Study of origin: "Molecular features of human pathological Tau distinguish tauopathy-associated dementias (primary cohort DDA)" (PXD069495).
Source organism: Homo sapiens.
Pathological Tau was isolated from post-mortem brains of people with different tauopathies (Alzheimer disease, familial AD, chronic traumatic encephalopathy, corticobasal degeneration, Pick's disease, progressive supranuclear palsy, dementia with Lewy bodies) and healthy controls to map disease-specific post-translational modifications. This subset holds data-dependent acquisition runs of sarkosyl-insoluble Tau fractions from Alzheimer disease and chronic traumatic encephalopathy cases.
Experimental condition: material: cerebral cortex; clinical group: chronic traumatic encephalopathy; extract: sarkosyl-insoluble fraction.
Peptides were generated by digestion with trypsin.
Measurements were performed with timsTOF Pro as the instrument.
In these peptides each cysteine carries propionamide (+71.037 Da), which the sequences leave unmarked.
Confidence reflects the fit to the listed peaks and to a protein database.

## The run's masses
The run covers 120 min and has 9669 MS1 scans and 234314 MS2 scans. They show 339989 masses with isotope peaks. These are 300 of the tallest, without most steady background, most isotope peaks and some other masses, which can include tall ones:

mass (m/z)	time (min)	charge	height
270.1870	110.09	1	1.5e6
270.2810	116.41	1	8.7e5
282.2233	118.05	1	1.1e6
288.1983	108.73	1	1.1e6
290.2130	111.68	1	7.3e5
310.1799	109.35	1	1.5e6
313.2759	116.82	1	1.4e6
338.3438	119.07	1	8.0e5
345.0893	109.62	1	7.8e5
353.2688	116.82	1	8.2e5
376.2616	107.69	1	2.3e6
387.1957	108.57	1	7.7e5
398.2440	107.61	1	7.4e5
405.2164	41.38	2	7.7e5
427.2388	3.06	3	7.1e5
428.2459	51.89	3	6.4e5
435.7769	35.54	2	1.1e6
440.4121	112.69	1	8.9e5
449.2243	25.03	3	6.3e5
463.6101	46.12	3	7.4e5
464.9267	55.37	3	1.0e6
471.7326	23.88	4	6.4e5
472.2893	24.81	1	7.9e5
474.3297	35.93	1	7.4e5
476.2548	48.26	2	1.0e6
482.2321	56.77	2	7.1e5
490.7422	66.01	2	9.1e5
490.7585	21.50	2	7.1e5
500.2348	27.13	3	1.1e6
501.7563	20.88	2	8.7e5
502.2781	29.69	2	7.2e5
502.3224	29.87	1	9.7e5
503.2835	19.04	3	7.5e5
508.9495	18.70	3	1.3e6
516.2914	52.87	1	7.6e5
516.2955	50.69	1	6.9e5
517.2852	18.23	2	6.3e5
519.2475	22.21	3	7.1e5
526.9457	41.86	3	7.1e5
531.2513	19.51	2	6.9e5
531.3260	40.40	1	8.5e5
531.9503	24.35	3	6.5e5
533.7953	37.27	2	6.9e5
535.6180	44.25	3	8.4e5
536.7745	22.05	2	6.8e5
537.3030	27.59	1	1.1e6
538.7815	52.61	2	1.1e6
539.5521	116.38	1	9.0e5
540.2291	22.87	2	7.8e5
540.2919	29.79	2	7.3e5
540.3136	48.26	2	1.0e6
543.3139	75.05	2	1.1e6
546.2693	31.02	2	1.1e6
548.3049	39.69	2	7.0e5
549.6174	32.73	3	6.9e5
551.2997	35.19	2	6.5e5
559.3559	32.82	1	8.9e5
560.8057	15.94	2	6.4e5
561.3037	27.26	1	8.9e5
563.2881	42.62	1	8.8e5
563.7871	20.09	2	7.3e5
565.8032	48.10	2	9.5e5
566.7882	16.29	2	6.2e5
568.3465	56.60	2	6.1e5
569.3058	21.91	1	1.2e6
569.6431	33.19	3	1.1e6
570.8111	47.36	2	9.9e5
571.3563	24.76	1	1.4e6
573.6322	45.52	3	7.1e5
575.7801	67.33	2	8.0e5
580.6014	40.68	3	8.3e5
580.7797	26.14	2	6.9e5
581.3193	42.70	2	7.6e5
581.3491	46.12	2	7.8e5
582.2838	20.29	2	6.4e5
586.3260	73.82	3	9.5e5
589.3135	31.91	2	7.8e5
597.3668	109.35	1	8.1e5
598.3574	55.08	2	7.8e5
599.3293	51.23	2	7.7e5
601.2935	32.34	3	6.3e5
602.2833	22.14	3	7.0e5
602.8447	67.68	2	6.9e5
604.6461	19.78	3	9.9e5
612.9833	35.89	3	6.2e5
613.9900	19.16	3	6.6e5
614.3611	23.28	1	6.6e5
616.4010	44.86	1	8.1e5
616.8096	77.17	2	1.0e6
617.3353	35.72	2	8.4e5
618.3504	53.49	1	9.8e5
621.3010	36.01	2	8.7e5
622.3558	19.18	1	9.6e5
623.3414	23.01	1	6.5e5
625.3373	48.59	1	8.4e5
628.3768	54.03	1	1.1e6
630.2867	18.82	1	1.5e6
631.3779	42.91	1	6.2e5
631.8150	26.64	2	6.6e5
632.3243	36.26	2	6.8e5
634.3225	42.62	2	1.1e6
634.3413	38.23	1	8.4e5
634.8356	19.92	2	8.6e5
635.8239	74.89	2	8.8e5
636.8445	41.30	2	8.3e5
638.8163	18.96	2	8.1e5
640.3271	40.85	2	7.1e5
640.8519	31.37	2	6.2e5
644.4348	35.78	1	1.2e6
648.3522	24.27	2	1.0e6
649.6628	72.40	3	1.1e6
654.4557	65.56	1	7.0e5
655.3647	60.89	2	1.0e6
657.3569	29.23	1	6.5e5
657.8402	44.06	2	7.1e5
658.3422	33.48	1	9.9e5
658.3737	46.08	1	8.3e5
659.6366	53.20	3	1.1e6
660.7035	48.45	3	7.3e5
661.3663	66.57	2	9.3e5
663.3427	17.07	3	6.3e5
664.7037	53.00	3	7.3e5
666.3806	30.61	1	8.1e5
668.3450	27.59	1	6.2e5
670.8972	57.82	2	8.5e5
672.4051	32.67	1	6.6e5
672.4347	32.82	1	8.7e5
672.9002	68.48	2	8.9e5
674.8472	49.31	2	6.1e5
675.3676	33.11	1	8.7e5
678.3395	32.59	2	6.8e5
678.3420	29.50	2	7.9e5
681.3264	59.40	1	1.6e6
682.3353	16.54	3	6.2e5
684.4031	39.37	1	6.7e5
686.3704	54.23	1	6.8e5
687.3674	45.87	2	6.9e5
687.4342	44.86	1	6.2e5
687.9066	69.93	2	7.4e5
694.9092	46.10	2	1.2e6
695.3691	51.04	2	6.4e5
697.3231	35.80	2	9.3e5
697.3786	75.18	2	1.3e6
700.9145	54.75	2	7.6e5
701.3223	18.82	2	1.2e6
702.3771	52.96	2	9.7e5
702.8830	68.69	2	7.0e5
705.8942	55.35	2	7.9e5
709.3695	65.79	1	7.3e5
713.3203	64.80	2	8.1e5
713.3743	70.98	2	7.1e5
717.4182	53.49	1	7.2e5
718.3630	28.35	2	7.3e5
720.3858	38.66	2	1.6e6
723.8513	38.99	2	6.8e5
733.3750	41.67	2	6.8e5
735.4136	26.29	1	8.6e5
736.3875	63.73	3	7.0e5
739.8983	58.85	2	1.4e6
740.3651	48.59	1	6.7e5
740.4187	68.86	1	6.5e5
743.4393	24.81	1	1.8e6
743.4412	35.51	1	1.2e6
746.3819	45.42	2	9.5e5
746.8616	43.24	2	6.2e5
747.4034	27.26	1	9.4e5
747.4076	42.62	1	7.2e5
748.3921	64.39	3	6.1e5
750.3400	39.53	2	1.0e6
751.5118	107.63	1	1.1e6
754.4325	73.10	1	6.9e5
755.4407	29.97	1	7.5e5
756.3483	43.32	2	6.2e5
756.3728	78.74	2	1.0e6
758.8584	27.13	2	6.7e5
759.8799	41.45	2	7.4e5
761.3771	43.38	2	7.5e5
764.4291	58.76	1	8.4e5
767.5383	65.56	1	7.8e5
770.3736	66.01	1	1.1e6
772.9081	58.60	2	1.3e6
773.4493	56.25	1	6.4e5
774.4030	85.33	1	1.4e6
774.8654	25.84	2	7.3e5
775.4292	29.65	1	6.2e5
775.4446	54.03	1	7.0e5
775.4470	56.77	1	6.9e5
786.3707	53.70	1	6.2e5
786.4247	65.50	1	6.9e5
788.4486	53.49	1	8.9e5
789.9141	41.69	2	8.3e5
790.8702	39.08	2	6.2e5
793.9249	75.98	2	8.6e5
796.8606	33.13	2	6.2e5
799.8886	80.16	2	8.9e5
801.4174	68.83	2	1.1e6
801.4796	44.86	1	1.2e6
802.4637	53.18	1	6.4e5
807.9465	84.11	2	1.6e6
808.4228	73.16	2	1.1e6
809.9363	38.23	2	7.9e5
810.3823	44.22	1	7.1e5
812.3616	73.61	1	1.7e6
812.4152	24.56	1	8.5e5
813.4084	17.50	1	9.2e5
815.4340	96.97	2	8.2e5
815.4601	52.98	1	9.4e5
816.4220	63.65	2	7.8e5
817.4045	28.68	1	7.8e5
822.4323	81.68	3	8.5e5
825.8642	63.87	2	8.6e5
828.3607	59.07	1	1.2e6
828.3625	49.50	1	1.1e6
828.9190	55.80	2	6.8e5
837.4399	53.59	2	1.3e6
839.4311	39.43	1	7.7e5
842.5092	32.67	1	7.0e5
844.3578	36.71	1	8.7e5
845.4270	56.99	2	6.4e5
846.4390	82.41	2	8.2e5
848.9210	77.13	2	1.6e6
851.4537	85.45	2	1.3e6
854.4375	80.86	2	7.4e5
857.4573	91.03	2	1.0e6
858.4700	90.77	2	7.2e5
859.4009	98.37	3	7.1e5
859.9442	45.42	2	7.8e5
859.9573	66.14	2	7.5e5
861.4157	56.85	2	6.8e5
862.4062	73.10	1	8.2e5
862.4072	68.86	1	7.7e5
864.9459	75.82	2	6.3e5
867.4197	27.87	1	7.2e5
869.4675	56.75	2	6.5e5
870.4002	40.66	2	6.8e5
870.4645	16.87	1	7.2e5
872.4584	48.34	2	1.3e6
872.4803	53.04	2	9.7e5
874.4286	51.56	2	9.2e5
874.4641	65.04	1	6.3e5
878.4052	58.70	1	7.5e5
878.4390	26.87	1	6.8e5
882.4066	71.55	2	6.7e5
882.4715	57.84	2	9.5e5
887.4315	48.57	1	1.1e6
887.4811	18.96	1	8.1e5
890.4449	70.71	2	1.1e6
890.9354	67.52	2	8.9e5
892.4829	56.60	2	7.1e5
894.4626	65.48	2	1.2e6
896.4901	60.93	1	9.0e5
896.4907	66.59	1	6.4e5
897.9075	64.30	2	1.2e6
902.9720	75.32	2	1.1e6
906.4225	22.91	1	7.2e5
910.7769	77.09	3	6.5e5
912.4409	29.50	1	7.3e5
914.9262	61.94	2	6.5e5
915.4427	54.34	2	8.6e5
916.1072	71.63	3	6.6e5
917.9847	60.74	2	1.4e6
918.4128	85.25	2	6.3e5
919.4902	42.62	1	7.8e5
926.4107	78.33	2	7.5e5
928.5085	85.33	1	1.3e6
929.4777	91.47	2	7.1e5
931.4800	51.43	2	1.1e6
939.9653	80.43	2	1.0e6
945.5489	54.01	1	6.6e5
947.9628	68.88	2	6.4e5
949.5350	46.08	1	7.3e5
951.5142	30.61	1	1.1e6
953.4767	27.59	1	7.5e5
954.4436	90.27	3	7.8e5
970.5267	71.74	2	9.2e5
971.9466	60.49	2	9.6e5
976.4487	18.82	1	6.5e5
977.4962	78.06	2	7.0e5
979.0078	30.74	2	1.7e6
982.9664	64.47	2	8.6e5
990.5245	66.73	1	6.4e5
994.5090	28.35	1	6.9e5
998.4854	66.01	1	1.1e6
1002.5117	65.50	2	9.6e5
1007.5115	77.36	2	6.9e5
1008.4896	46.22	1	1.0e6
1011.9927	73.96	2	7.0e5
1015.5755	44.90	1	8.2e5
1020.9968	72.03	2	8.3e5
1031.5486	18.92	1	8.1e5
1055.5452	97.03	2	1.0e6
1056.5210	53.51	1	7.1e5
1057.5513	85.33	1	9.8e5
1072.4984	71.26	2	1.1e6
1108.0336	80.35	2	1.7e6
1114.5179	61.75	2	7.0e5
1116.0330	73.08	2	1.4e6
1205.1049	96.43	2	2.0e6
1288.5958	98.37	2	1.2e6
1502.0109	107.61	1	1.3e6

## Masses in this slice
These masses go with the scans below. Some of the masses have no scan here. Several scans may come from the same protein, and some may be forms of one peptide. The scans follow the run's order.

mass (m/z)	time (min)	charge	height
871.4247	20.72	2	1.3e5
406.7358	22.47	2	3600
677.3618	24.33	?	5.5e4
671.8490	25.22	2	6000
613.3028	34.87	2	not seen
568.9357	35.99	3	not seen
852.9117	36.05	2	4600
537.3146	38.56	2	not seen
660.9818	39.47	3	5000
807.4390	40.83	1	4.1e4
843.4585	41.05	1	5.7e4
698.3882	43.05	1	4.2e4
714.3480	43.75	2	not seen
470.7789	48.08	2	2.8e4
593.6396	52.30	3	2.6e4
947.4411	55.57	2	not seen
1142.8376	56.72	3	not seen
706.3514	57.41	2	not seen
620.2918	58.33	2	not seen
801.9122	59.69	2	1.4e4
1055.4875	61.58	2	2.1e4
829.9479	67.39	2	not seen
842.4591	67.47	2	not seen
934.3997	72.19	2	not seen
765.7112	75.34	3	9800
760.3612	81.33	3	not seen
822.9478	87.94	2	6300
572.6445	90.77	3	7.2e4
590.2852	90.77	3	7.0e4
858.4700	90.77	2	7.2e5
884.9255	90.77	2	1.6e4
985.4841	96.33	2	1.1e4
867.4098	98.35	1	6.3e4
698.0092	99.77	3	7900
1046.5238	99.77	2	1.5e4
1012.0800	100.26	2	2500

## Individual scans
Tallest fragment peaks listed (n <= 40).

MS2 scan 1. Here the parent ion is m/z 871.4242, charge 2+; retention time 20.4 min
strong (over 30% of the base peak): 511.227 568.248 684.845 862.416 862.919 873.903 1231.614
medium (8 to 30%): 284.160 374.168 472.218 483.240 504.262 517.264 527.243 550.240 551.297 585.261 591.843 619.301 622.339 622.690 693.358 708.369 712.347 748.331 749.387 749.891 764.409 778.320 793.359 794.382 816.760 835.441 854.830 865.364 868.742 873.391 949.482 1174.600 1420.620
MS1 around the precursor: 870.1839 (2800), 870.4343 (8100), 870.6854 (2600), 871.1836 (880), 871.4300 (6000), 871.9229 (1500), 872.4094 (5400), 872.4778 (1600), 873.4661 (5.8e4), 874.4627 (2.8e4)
Hits: {"TGSQHGPQNAAAATFQR": 0.99}
From: Catenin delta-2 (CTNND2, Q9UQB3)
Ion assignments: {"374.17": "b4", "511.23": "b5", "550.24": "b6-18", "551.30": "y4", "568.25": "b6", "622.34": "y5", "684.85": "y13^2", "693.36": "y6", "764.41": "y7", "793.36": "b8", "835.44": "y8", "862.42": "precursor-18^2", "862.92": "precursor-17^2", "949.48": "y9", "1174.60": "y11", "1231.61": "y12"}

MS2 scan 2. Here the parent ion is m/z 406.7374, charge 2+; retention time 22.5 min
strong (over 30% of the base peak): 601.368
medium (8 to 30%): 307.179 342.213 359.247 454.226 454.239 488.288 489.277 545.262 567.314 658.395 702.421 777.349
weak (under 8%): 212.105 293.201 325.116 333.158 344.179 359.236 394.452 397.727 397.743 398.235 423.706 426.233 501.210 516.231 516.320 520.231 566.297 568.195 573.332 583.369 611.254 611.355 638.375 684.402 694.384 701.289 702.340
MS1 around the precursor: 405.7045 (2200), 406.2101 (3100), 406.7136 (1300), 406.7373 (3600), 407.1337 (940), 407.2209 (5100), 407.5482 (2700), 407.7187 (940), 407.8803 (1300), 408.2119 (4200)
Hits: {"QT[-18.0106]LELAR": 0.45, "QT[-18.0106]LEIAR": 0.45}
From: Ubiquilin-2 (UBQLN2, Q9UHD9) (or a close relative)
Ion assignments for the leading candidate: {"212.11": "b2", "307.18": "b3-18", "342.21": "y3-17", "359.24": "y3", "397.73": "precursor-18^2", "426.23": "a4", "454.23": "b4", "488.29": "y4", "567.31": "b5", "601.37": "y5", "684.40": "y6"}

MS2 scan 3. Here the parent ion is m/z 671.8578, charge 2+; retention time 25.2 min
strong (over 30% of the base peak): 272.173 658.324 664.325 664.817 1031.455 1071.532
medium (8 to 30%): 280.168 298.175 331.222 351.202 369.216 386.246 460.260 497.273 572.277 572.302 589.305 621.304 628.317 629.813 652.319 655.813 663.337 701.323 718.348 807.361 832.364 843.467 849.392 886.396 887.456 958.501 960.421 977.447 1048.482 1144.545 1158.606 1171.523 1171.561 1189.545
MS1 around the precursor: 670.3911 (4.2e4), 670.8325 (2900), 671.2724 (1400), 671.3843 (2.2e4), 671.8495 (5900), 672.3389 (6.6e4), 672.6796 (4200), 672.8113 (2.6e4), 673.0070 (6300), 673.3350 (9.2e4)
Hits: {"SPSIDSIQKDPR": 0.90}
From: Catenin delta-2 (CTNND2, Q9UQB3) (or a close relative)
Ion assignments: {"272.17": "y2", "280.17": "internal PSI-18", "298.18": "internal PSI", "663.34": "precursor-17^2", "843.47": "y7", "958.50": "y8", "1071.53": "b10", "1158.61": "y10"}

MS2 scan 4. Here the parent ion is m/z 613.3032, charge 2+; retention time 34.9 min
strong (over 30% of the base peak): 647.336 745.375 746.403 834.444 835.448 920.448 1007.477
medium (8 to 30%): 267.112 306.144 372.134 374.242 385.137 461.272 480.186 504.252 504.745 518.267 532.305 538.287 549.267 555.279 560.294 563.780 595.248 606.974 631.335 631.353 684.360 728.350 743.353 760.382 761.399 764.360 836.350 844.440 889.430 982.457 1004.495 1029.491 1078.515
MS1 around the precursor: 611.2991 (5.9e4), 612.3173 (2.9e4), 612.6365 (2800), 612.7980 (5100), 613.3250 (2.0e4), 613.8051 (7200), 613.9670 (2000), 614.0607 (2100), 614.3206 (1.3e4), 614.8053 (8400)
Hits: {"FASCVDASGGLK": 0.99}
From: RNA-binding protein 12B (RBM12B, Q8IXT5)
Ion assignments: {"306.14": "b3", "374.24": "y4", "461.27": "y5", "480.19": "b4", "504.25": "y10^2", "532.31": "y6", "647.34": "y7", "746.40": "y8", "920.45": "y9", "1007.48": "y10", "1078.52": "y11"}

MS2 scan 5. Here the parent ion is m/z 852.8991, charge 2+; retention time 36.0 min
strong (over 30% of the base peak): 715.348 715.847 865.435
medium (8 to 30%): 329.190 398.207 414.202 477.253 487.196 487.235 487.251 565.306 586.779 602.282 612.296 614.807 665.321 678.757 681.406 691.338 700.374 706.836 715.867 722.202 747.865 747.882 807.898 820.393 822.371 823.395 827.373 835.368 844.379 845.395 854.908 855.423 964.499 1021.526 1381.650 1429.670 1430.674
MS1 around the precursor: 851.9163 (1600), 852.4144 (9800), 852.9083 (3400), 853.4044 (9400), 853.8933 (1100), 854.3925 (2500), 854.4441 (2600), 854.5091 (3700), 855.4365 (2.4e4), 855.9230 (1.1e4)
Hits: {"TCPTCNDFHGLVQK": 0.60}
From: Protein kinase C-binding protein NELL2 (NELL2, Q99435), if the peptide is right
Ion assignments: {"681.41": "y6", "706.84": "y12-17^2", "715.35": "y12^2", "715.85": "y12^2 13C", "844.38": "precursor-17^2", "1429.67": "y12", "1430.67": "y12 13C"}

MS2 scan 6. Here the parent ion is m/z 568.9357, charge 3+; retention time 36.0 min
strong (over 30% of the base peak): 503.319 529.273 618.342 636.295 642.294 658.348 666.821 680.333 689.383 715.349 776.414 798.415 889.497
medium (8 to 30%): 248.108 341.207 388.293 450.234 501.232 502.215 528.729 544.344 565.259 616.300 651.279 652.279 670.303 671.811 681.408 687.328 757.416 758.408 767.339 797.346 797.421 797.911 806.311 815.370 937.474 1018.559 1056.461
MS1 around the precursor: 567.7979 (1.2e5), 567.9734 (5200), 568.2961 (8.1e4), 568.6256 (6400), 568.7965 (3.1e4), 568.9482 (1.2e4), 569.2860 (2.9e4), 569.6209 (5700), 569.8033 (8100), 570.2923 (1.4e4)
Hits: {"TCPTCNDFHGLVQK": 0.90}
From: Protein kinase C-binding protein NELL2 (NELL2, Q99435)
Ion assignments: {"248.11": "a2", "341.21": "y6^2", "529.27": "y9^2", "544.34": "y5", "616.30": "y10^2", "666.82": "y11^2", "681.41": "y6", "715.35": "y12^2"}
Probably mixed in: DM[+15.9949]GYHVSMMADSTSR (3+), giving y4 450.23, y5 565.26, y6 636.30, y7 767.34, b7 806.31

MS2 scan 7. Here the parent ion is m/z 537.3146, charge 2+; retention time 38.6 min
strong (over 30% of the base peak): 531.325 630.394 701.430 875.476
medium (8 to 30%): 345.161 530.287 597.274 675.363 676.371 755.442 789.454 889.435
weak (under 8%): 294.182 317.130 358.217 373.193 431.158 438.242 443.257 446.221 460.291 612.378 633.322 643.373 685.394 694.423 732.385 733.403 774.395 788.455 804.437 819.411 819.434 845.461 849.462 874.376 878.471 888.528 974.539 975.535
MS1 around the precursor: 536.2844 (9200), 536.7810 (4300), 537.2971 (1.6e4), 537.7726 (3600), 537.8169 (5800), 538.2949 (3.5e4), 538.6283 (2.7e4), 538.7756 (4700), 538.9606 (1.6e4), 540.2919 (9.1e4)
Hits: {"VVCAVATALR": 0.99}
From: Catenin delta-2 (CTNND2, Q9UQB3)
Ion assignments: {"345.16": "internal VCA", "373.19": "b3", "438.24": "y8^2", "443.26": "y4-17", "460.29": "y4", "531.33": "y5", "612.38": "y6-18", "630.39": "y6", "701.43": "y7", "875.48": "y8", "974.54": "y9"}

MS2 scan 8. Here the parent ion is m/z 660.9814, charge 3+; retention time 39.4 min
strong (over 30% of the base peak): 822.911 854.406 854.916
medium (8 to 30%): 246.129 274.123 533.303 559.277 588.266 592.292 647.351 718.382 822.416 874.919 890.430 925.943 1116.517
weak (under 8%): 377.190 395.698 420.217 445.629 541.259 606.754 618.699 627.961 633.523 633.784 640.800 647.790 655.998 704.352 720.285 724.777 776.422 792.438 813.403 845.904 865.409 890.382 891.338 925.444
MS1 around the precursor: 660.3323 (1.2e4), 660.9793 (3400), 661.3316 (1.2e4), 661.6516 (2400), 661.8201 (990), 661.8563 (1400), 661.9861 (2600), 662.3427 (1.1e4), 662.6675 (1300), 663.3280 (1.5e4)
Hits: {"VCPPHM[+15.9949]LPEDGANLSSAR": 0.90}
From: Mitochondrial fission factor (MFF, Q9GZY8)
Ion assignments: {"246.13": "a2", "274.12": "b2", "420.22": "y4", "533.30": "y5", "592.29": "internal PPHM[+15.9949]L", "627.96": "y17^3", "647.35": "y6", "718.38": "y7", "845.90": "y16-17^2", "854.41": "y16^2", "854.92": "y16^2 13C", "865.41": "b7", "890.43": "y9", "1116.52": "y11"}

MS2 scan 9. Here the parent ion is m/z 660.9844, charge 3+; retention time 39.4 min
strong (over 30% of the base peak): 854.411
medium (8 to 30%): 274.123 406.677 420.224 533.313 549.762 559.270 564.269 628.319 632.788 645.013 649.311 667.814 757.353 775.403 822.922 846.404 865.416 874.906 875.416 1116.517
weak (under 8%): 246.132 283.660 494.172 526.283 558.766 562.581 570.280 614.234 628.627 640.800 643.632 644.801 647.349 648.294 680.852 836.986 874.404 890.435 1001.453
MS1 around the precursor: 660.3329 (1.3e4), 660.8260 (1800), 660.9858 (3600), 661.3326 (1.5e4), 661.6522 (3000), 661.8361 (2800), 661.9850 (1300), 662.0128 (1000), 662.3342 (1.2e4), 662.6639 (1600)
The same precursor as scan 8 and at about the same time. The peaks in common include scan 8's b2, b7, y4, y5, y6, y9, y11 and y16^2.
Hits: {"VCPPHM[+15.9949]LPEDGANLSSAR": 0.90}
From: Mitochondrial fission factor (MFF, Q9GZY8)
Ion assignments: {"274.12": "b2", "420.22": "y4", "533.31": "y5", "549.76": "y11-18^2", "558.77": "y11^2", "647.35": "y6", "757.35": "y14^2", "775.40": "y8", "854.41": "y16^2", "865.42": "b7", "890.44": "y9", "1001.45": "y10-18", "1116.52": "y11"}

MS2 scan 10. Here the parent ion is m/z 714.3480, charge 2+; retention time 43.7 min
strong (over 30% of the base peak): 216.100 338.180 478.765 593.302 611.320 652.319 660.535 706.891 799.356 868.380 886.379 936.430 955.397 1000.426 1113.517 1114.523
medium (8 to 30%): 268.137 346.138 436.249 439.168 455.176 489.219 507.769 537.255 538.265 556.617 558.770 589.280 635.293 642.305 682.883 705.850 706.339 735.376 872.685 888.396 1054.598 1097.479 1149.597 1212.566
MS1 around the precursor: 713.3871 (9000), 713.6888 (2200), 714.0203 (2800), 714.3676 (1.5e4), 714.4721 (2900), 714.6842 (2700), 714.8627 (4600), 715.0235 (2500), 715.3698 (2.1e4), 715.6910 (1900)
Hits: {"SQVLNSM[+15.9949]WQYR": 0.99}
From: Catenin delta-2 (CTNND2, Q9UQB3)
Ion assignments: {"216.10": "b2", "338.18": "y2", "611.32": "b6-18", "635.29": "y4-17", "652.32": "y4", "799.36": "y5", "868.38": "y6-18", "886.38": "y6", "936.43": "y7-64", "1000.43": "y7", "1113.52": "y8", "1114.52": "y8 13C", "1212.57": "y9"}

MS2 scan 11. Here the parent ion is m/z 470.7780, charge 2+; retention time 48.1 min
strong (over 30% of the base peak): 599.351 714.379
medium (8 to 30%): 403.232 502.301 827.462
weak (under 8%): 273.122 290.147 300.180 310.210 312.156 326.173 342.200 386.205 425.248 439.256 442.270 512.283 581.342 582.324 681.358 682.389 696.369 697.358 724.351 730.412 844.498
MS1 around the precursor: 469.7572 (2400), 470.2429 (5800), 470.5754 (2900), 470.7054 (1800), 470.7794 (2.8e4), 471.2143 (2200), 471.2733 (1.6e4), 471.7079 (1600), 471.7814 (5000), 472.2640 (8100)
Hits: {"IIDPVLDR": 0.99}
From: Tubulin alpha-4A chain (TUBA4A, P68366)
Ion assignments: {"273.12": "y2-17", "290.15": "y2", "300.18": "y5^2", "312.16": "internal DPV", "326.17": "internal IDP", "342.20": "b3", "386.21": "y3-17", "403.23": "y3", "439.26": "b4", "502.30": "y4", "581.34": "y5-18", "582.32": "y5-17", "599.35": "y5", "696.37": "y6-18", "697.36": "y6-17", "714.38": "y6", "827.46": "y7"}

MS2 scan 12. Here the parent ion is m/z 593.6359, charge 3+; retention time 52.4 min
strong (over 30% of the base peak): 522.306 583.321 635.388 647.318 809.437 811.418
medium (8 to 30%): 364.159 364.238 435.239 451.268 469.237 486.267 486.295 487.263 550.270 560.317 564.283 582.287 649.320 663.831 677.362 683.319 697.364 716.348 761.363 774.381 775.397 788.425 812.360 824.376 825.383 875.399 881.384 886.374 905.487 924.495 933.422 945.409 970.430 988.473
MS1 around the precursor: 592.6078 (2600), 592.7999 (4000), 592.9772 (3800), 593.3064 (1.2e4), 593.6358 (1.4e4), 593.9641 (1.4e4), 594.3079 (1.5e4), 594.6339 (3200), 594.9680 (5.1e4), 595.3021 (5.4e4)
Hits: {"NPEISHLLNNPDIM[+15.9949]R": 0.90}
From: Ubiquilin-2 (UBQLN2, Q9UHD9)
Ion assignments: {"435.24": "y3", "451.27": "internal ISHL", "486.27": "y4-64", "550.27": "y4", "583.32": "y5-64", "647.32": "y5", "663.83": "b12-18^2", "677.36": "internal PEISHL", "697.36": "y6-64", "761.36": "y6", "774.38": "b7-17", "775.40": "y13-18^2", "875.40": "y7", "924.50": "y8-64", "988.47": "y8"}

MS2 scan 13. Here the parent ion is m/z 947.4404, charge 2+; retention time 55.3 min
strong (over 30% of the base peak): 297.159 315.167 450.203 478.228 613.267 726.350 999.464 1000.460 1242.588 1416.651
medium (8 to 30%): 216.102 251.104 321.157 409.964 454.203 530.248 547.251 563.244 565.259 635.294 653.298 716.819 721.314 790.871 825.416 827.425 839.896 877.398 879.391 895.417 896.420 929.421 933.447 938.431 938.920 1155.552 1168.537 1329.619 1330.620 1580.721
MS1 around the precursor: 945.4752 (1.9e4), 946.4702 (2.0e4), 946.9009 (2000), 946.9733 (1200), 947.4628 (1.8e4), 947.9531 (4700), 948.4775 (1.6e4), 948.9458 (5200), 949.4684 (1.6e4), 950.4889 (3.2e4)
Hits: {"NTVYSSSGVCVLYECK": 0.99}
From: Protein kinase C-binding protein NELL2 (NELL2, Q99435)
Ion assignments: {"251.10": "internal YS", "297.16": "b3-18", "315.17": "b3", "321.16": "y2", "450.20": "y3", "478.23": "b4", "547.25": "b5-18", "565.26": "b5", "613.27": "y4", "721.31": "b7-18", "726.35": "y5", "825.42": "y6", "839.90": "y14^2", "877.40": "b9-18", "895.42": "b9", "896.42": "b9 13C", "938.43": "precursor-18^2", "938.92": "precursor-17^2", "999.46": "y7", "1000.46": "y7 13C", "1155.55": "y9", "1168.54": "b11", "1242.59": "y10", "1329.62": "y11", "1330.62": "y11 13C", "1416.65": "y12"}

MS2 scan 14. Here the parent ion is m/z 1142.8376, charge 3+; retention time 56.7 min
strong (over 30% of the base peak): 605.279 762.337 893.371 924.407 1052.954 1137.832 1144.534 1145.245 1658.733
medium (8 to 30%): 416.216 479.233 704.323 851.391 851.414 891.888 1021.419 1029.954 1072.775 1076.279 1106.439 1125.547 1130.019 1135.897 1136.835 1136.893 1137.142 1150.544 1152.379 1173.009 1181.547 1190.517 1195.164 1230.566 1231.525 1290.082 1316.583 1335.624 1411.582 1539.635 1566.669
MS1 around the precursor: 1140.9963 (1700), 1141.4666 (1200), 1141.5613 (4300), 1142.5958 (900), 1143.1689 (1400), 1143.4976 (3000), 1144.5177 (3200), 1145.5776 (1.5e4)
Hits: {"LSSQCLHQN[+0.9840]GETLYNSGDTWVQNCQQCR": 0.35, "LSSQCLHQNGETLYN[+0.9840]SGDTWVQNCQQCR": 0.05}
From: Protein kinase C-binding protein NELL2 (NELL2, Q99435), if the peptide is right
Ion assignments for the leading candidate: {"416.22": "b4", "605.28": "y4", "704.32": "y10^2", "893.37": "y6", "924.41": "b16^2", "1021.42": "y7", "1136.84": "precursor-18^3", "1137.14": "precursor-17^3"}

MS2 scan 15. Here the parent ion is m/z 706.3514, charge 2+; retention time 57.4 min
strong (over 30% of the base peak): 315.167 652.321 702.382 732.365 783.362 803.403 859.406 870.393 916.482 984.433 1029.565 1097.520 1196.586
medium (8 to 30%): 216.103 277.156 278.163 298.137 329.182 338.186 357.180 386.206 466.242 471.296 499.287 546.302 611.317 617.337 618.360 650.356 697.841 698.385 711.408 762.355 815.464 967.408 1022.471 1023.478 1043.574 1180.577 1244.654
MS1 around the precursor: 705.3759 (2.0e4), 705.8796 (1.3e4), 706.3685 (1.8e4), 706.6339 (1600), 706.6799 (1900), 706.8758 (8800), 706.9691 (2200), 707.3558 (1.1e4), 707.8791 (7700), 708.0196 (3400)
Compared with scan 10, the neutral mass is about 15.99 Da lighter. Recurring here: that scan's y2 and y4. Moved by the same mass: that scan's y5 to 783.36, y6 to 870.39, y7 to 984.43, y8 to 1097.52, y9 to 1196.59.
Hits: {"SQVLNSMWQYR": 0.99}
From: Catenin delta-2 (CTNND2, Q9UQB3)
Ion assignments: {"298.14": "b3-17", "315.17": "b3", "338.19": "y2", "466.24": "y3", "611.32": "b6-18", "652.32": "y4", "783.36": "y5", "870.39": "y6", "967.41": "y7-17", "984.43": "y7", "1097.52": "y8", "1196.59": "y9"}

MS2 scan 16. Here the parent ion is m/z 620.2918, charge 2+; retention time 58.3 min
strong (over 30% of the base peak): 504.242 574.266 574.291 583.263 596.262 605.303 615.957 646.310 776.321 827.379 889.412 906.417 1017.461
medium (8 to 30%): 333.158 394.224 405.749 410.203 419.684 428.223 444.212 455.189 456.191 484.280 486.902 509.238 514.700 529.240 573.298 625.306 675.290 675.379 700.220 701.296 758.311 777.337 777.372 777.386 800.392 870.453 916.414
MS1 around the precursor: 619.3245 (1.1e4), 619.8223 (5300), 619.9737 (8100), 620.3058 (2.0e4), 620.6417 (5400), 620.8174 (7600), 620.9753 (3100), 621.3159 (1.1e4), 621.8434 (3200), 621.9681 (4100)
Hits: {"LSDQCTGLQGF": 0.70}
From: Tubulin alpha-4A chain (TUBA4A, P68366), if the peptide is right
Ion assignments: {"333.16": "y3-18", "444.21": "b4", "504.24": "y5-17", "605.30": "y6-17", "701.30": "b6-18", "758.31": "b7-18", "776.32": "b7", "889.41": "b8", "906.42": "y8-18", "1017.46": "b9"}

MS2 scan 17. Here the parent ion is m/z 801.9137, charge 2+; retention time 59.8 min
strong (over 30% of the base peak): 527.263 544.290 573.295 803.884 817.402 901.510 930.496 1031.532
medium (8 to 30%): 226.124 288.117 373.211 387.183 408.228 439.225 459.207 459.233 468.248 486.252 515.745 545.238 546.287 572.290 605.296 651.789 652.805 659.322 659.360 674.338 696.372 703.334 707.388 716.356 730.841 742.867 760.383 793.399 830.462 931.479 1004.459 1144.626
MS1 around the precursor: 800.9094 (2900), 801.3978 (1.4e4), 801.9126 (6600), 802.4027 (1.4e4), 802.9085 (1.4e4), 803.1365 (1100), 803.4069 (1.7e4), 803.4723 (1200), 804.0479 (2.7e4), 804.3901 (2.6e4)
Hits: {"LGCNITISEDITPR": 0.90}
From: AMSH-like protease (STAMBPL1, Q96FJ0)
Ion assignments: {"459.21": "b4", "544.29": "a5", "572.29": "b5", "793.40": "precursor-17^2", "817.40": "y7", "930.50": "y8", "1031.53": "y9", "1144.63": "y10"}

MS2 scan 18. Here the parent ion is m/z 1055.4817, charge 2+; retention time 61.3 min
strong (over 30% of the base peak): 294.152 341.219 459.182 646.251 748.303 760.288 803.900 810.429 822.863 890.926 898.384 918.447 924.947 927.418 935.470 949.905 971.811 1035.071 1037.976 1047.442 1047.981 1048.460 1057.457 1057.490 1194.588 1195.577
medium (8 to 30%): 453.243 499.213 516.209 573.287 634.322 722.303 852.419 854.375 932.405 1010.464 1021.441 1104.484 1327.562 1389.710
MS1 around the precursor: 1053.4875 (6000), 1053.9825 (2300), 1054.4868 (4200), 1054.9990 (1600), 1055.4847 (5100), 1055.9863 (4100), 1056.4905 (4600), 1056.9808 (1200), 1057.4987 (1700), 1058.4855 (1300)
Hits: {"SQDQWDGVGPLPDCAEPPK": 0.90}
From: Catenin delta-2 (CTNND2, Q9UQB3)
Ion assignments: {"341.22": "y3", "453.24": "y4-17", "459.18": "b4", "760.29": "b6", "898.38": "b8-18", "927.42": "y8", "1194.59": "y11"}

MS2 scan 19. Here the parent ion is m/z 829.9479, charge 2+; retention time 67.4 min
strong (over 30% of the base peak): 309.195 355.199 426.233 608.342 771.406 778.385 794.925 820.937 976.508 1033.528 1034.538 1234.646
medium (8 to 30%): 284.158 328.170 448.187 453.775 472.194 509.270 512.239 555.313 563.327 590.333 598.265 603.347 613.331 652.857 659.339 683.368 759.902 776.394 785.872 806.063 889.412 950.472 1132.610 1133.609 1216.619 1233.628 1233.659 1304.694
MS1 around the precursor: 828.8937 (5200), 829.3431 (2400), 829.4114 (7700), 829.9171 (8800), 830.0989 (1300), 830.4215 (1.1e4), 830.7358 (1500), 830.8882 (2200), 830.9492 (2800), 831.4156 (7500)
Hits: {"APSVATVGSICDLNLK": 0.90}
From: Filamin-B (FLNB, O75369)
Ion assignments: {"284.16": "internal PSV", "355.20": "b4", "426.23": "b5", "509.27": "b6-18", "555.31": "internal PSVATV", "608.34": "b7-18", "652.86": "y12^2", "683.37": "b8", "776.39": "y6", "820.94": "precursor-18^2", "976.51": "y8", "1033.53": "y9", "1034.54": "y9 13C", "1132.61": "y10", "1133.61": "y10 13C", "1216.62": "y11-17", "1233.66": "y11", "1304.69": "y12"}

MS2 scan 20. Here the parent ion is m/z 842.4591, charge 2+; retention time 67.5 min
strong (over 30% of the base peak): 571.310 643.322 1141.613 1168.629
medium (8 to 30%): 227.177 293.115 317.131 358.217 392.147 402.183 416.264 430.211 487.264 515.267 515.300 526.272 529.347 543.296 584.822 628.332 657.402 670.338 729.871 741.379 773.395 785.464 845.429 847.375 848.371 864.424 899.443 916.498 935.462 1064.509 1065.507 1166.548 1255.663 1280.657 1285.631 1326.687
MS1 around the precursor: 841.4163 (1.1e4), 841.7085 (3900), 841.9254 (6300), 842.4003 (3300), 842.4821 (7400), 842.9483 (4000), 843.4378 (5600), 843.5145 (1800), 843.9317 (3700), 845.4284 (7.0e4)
Hits: {"LIMANPQMQQLIQR": 0.99}
From: Ubiquilin-2 (UBQLN2, Q9UHD9) (or a close relative)
Ion assignments: {"227.18": "b2", "358.22": "b3", "416.26": "y3", "430.21": "internal IMAN", "515.30": "a5", "526.27": "b5-17", "529.35": "y4", "543.30": "b5", "571.31": "y9^2", "628.33": "y10^2", "657.40": "y5", "785.46": "y6", "899.44": "b8", "916.50": "y7", "1141.61": "y9", "1255.66": "y10", "1326.69": "y11"}

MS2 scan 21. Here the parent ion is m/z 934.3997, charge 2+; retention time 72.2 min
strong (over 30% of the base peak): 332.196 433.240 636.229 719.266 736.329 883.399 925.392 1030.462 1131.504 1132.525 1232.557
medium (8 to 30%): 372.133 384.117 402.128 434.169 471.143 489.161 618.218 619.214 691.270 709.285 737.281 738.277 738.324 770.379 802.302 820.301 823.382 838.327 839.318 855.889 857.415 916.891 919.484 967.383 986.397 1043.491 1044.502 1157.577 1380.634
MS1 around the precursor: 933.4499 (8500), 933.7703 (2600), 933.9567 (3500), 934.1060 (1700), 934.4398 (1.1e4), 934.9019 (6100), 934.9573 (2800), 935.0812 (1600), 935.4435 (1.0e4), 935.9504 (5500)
Hits: {"GGGDDSFTTFFCETGAGK": 0.99}
From: Tubulin alpha-4A chain (TUBA4A, P68366)
Ion assignments: {"332.20": "y4", "384.12": "b5-18", "402.13": "b5", "433.24": "y5", "471.14": "b6-18", "489.16": "b6", "618.22": "b7-18", "636.23": "b7", "709.29": "a8", "719.27": "b8-18", "736.33": "y7", "737.28": "b8", "820.30": "b9-18", "838.33": "b9", "883.40": "y8", "925.39": "precursor-18^2", "967.38": "b10-18", "1030.46": "y9", "1131.50": "y10", "1232.56": "y11"}

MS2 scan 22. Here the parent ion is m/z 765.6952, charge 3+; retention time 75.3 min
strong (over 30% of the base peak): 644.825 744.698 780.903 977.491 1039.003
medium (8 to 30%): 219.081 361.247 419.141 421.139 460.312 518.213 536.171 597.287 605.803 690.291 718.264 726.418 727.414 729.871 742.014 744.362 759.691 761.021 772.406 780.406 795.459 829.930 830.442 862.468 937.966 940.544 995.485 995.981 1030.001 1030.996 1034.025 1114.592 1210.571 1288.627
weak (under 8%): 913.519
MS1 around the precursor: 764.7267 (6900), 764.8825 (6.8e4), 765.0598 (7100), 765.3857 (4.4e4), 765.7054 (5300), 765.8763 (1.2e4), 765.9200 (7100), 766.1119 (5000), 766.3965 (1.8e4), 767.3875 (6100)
Hits: {"AM[+15.9949]SDDTVTAVCCTLHEVITK": 0.99}
From: Catenin delta-2 (CTNND2, Q9UQB3)
Ion assignments: {"219.08": "b2", "361.25": "y3", "419.14": "internal SDDT", "421.14": "b4", "460.31": "y4", "536.17": "b5", "644.83": "y10^2", "718.26": "b7-18", "726.42": "y6", "729.87": "y12^2", "742.01": "y19^3", "744.36": "precursor-64^3", "744.70": "precursor-64^3 13C", "759.69": "precursor-18^3", "780.41": "y13^2", "780.90": "y13^2 13C", "829.93": "y14^2", "937.97": "y16^2", "940.54": "y8", "995.49": "y17^2", "995.98": "y17^2 13C", "1030.00": "y18-18^2", "1039.00": "y18^2", "1114.59": "y9", "1288.63": "y10"}

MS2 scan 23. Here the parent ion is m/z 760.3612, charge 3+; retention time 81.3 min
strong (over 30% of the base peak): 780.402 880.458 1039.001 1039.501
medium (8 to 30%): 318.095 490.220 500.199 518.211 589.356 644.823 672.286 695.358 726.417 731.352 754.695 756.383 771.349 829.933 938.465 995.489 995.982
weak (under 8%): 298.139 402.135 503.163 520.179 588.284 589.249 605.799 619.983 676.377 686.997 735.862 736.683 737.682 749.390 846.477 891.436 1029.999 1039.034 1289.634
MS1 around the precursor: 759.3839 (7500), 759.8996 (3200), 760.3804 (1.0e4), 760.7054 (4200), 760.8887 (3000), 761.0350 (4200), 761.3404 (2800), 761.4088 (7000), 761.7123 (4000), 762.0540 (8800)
Compared with scan 22, this peptide measures about 16.00 Da lighter. Recurring here: that scan's y6, y10^2, y13^2, y14^2, y17^2 and y18^2. Shifted by that mass, divided by the ion's charge: scan 22's b5 to 520.18, y19^3 to 736.68.
Hits: {"AMSDDTVTAVCCTLHEVITK": 0.90}
From: Catenin delta-2 (CTNND2, Q9UQB3)
Ion assignments: {"318.10": "internal SDD", "520.18": "b5", "589.36": "y5", "644.82": "y10^2", "726.42": "y6", "736.68": "y19^3", "754.70": "precursor-17^3", "780.40": "y13^2", "829.93": "y14^2", "880.46": "y15^2", "995.49": "y17^2", "995.98": "y17^2 13C", "1030.00": "y18-18^2", "1039.00": "y18^2", "1039.50": "y18^2 13C"}

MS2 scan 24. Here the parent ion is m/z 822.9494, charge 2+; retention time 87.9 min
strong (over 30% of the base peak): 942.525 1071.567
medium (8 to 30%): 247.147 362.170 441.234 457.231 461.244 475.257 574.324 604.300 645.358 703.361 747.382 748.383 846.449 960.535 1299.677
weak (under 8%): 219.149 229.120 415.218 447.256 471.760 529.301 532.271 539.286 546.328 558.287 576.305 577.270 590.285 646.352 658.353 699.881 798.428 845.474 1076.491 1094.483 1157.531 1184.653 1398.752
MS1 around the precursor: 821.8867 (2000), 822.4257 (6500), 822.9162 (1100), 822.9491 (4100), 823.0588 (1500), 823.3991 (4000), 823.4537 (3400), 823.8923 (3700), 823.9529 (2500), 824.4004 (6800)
Hits: {"VFVDLEPTVIDEIR": 0.99}
From: Tubulin alpha-4A chain (TUBA4A, P68366)
Ion assignments: {"219.15": "a2", "229.12": "internal DL", "247.15": "b2", "362.17": "internal FVD", "441.23": "internal LEPT", "457.23": "internal VDLE", "461.24": "b4", "471.76": "y8^2", "475.26": "internal FVDL", "532.27": "y4", "546.33": "a5", "574.32": "b5", "645.36": "y5", "699.88": "y12^2", "703.36": "b6", "845.47": "y7", "942.53": "y8", "1071.57": "y9", "1184.65": "y10", "1299.68": "y11", "1398.75": "y12"}

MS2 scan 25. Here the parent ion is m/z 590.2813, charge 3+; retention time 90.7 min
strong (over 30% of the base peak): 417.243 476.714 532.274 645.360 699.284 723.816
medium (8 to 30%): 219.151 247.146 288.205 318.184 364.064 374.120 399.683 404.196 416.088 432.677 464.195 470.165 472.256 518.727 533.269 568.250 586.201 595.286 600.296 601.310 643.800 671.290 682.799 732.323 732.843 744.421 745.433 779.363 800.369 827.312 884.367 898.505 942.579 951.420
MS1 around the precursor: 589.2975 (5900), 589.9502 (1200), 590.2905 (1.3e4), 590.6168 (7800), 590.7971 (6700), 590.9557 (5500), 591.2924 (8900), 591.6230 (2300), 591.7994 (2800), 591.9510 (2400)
Hits: {"AVFVDLEPTVIDEIR plus an iron(III) ion in place of three protons (+52.911 Da), site not determined": 0.90}
From: Tubulin alpha-4A chain (TUBA4A, P68366)
Ion assignments: {"288.21": "y2", "318.18": "b3", "417.24": "b4", "532.27": "b5", "645.36": "b6", "744.42": "y6", "827.31": "b7"}

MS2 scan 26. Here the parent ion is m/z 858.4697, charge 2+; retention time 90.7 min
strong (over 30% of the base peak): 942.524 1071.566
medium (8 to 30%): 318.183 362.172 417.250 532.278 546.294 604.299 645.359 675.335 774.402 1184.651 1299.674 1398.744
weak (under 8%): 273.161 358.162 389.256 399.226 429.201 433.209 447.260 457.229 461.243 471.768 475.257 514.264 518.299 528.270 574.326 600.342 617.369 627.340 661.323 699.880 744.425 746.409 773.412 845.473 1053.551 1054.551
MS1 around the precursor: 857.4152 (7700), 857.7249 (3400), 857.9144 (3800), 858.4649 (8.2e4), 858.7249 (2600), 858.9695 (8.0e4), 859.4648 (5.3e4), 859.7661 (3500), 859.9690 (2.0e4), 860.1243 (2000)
Compared with scan 25, this peptide measures about 52.90 Da lighter. The peaks in common include scan 25's b3, b4, b5, b6 and y6. Shifted by that mass: scan 25's b7 to 774.40.
Hits: {"AVFVDLEPTVIDEIR": 0.99}
From: Tubulin alpha-4A chain (TUBA4A, P68366)
Ion assignments: {"318.18": "b3", "358.16": "internal DLE", "362.17": "internal FVD", "389.26": "a4", "417.25": "b4", "457.23": "internal VDLE", "461.24": "internal VFVD", "471.77": "y8^2", "475.26": "internal FVDL", "514.26": "b5-18", "532.28": "b5", "617.37": "a6", "627.34": "b6-18", "645.36": "b6", "699.88": "y12^2", "744.43": "y6", "746.41": "a7", "773.41": "y13^2", "774.40": "b7", "845.47": "y7", "942.52": "y8", "1053.55": "b10-18", "1054.55": "y9-17", "1071.57": "b10", "1184.65": "b11", "1299.67": "b12", "1398.74": "y12"}

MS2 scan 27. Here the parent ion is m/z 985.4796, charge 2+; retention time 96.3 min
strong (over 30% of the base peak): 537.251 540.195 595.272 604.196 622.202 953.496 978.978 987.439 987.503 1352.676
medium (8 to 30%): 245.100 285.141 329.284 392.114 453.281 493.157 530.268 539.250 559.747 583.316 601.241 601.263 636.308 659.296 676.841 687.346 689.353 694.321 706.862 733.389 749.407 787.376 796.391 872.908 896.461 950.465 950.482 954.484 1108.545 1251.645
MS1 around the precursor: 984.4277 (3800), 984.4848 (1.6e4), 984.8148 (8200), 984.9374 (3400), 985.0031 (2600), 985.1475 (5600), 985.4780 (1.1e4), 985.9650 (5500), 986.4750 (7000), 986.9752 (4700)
Hits: {"LSDQCTGLQGFLVFHSF": 0.90}
From: Tubulin alpha-4A chain (TUBA4A, P68366)
Ion assignments: {"537.25": "y4", "636.31": "y5", "676.84": "y12^2", "749.41": "y6", "896.46": "y7", "953.50": "y8", "1251.65": "y11", "1352.68": "y12"}

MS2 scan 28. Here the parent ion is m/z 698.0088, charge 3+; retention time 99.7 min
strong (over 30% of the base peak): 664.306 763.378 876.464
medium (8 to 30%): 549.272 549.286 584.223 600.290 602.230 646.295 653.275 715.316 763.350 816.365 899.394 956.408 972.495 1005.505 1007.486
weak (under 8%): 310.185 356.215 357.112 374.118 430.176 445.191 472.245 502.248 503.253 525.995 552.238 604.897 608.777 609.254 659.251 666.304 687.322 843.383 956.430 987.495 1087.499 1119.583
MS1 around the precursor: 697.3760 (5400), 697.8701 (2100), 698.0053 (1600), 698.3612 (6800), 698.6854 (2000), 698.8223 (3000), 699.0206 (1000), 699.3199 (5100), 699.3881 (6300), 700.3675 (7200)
Hits: {"DIEDELTTGLELVDSCIR": 0.90}
From: Catenin delta-2 (CTNND2, Q9UQB3)
Ion assignments: {"374.12": "internal EDE", "503.25": "y8^2", "549.29": "y4", "584.22": "b5-18", "602.23": "b5", "646.30": "y5-18", "664.31": "y5", "687.32": "a6", "715.32": "b6", "763.38": "y6", "816.37": "b7", "876.46": "y7", "899.39": "b8-18", "956.43": "b9-18", "987.50": "y8-18", "1005.51": "y8", "1087.50": "b10"}

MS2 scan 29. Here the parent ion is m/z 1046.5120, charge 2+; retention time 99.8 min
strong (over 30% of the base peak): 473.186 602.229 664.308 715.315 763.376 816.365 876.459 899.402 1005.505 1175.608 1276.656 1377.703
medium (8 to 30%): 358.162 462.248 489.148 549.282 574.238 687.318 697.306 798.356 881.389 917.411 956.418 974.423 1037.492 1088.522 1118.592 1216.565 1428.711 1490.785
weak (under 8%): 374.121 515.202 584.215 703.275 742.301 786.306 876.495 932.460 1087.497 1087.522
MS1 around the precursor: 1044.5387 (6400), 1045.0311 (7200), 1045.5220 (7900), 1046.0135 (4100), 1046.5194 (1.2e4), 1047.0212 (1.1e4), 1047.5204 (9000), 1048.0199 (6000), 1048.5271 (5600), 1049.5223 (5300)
Same neutral mass as scan 28, in a different charge state and at about the same time. Shared peaks include scan 28's b6, b7, b10, y4, y5, y6, y7 and y8.
Hits: {"DIEDELTTGLELVDSCIR": 0.99}
From: Catenin delta-2 (CTNND2, Q9UQB3)
Ion assignments: {"358.16": "b3", "374.12": "internal EDE", "462.25": "y3", "473.19": "b4", "549.28": "y4", "574.24": "a5", "584.22": "b5-18", "602.23": "b5", "664.31": "y5", "687.32": "a6", "697.31": "b6-18", "715.32": "b6", "763.38": "y6", "798.36": "b7-18", "816.37": "b7", "876.46": "y7", "899.40": "b8-18", "917.41": "b8", "932.46": "y16^2", "956.42": "b9-18", "974.42": "b9", "1005.51": "y8", "1037.49": "precursor-18^2", "1087.52": "b10", "1118.59": "y9", "1175.61": "y10", "1216.57": "b11", "1276.66": "y11", "1377.70": "y12", "1428.71": "b13", "1490.79": "y13"}

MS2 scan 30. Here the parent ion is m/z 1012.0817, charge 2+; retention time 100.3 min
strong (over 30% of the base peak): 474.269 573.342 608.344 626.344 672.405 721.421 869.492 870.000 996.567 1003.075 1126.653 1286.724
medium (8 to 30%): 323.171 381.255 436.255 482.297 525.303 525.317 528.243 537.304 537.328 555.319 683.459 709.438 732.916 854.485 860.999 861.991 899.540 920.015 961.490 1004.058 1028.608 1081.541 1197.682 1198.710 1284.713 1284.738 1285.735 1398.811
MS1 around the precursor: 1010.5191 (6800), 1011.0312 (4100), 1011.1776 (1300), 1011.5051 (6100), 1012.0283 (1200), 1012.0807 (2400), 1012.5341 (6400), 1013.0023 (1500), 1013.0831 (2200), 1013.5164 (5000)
Hits: {"ALTPAATLSAVQNLVVEGLR": 0.99}
From: AMSH-like protease (STAMBPL1, Q96FJ0)
Ion assignments: {"436.26": "b5-18", "474.27": "y4", "525.30": "b6", "555.32": "y5-18", "573.34": "y5", "608.34": "b7-18", "626.34": "b7", "672.41": "y6", "721.42": "b8-18", "861.00": "y17-17^2", "869.49": "y17^2", "899.54": "y8", "920.02": "y18^2", "996.57": "b11", "1003.08": "precursor-18^2", "1126.65": "y10", "1197.68": "y11", "1284.74": "y12", "1285.74": "y12 13C"}

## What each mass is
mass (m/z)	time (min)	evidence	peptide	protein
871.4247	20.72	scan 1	TGSQHGPQNAAAATFQR	CTNND2
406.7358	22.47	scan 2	QT[-18.0106]LELAR (I or L uncertain)	UBQLN2 (or a close relative)
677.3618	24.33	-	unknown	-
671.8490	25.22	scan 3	SPSIDSIQKDPR	CTNND2 (or a close relative)
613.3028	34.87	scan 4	FASCVDASGGLK	RBM12B
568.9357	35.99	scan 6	TCPTCNDFHGLVQK	NELL2
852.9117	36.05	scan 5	TCPTCNDFHGLVQK (uncertain)	NELL2, if the peptide is right
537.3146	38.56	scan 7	VVCAVATALR	CTNND2
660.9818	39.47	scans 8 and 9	VCPPHM[+15.9949]LPEDGANLSSAR	MFF
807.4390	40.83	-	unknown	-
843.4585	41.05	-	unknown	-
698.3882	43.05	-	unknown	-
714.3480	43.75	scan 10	SQVLNSM[+15.9949]WQYR	CTNND2
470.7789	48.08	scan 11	IIDPVLDR	TUBA4A
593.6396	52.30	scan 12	NPEISHLLNNPDIM[+15.9949]R	UBQLN2
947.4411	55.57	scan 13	NTVYSSSGVCVLYECK	NELL2
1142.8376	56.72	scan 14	LSSQCLHQN[+0.9840]GETLYNSGDTWVQNCQQCR (only a guess)	NELL2, if the peptide is right
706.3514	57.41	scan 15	SQVLNSMWQYR	CTNND2
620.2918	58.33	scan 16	LSDQCTGLQGF (uncertain)	TUBA4A, if the peptide is right
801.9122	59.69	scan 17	LGCNITISEDITPR	STAMBPL1
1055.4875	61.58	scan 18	SQDQWDGVGPLPDCAEPPK	CTNND2
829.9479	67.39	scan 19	APSVATVGSICDLNLK	FLNB
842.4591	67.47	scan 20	LIMANPQMQQLIQR	UBQLN2 (or a close relative)
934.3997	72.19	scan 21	GGGDDSFTTFFCETGAGK	TUBA4A
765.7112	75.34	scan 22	AM[+15.9949]SDDTVTAVCCTLHEVITK	CTNND2
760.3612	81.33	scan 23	AMSDDTVTAVCCTLHEVITK	CTNND2
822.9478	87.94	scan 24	VFVDLEPTVIDEIR	TUBA4A
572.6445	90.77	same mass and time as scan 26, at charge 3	AVFVDLEPTVIDEIR	TUBA4A
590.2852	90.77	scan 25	AVFVDLEPTVIDEIR plus an iron(III) ion in place of three protons (+52.911 Da), site not determined	TUBA4A
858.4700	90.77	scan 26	AVFVDLEPTVIDEIR	TUBA4A
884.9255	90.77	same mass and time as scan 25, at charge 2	AVFVDLEPTVIDEIR, carrying an iron(III) ion in place of three protons (+52.911 Da) at an undetermined site	TUBA4A
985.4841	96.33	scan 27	LSDQCTGLQGFLVFHSF	TUBA4A
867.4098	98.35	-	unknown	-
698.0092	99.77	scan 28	DIEDELTTGLELVDSCIR	CTNND2
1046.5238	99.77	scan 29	DIEDELTTGLELVDSCIR	CTNND2
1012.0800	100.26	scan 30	ALTPAATLSAVQNLVVEGLR	STAMBPL1

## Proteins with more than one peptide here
- Scans 1, 3, 7, 10, 15, 18, 22, 23, 28 and 29: 7 peptides of Catenin delta-2 (CTNND2, Q9UQB3). These scans cover residues 112-129, 472-488, 532-543, 818-836, 908-917, 954-973 and 1010-1020 of its 1225 residues. 1 of the peptides could also come from a close relative.
- Scans 2, 12 and 20: 3 peptides of Ubiquilin-2 (UBQLN2, Q9UHD9). These scans cover residues 204-239 of its 624 residues. 2 of the peptides could also come from a close relative.
- Scans 6 and 13: 2 peptides of Protein kinase C-binding protein NELL2 (NELL2, Q99435). These scans cover residues 227-240 and 347-362 of its 816 residues. Scans 5 and 14 may belong here too.
- Scans 11, 21, 24, 25, 26 and 27: 5 peptides of Tubulin alpha-4A chain (TUBA4A, P68366). These scans cover residues 43-60, 65-79, 114-121 and 125-141 of its 448 residues. Scan 16 may belong here too.
- Scans 17 and 30: 2 peptides of AMSH-like protease (STAMBPL1, Q96FJ0). These scans cover residues 36-49 and 248-267 of its 436 residues.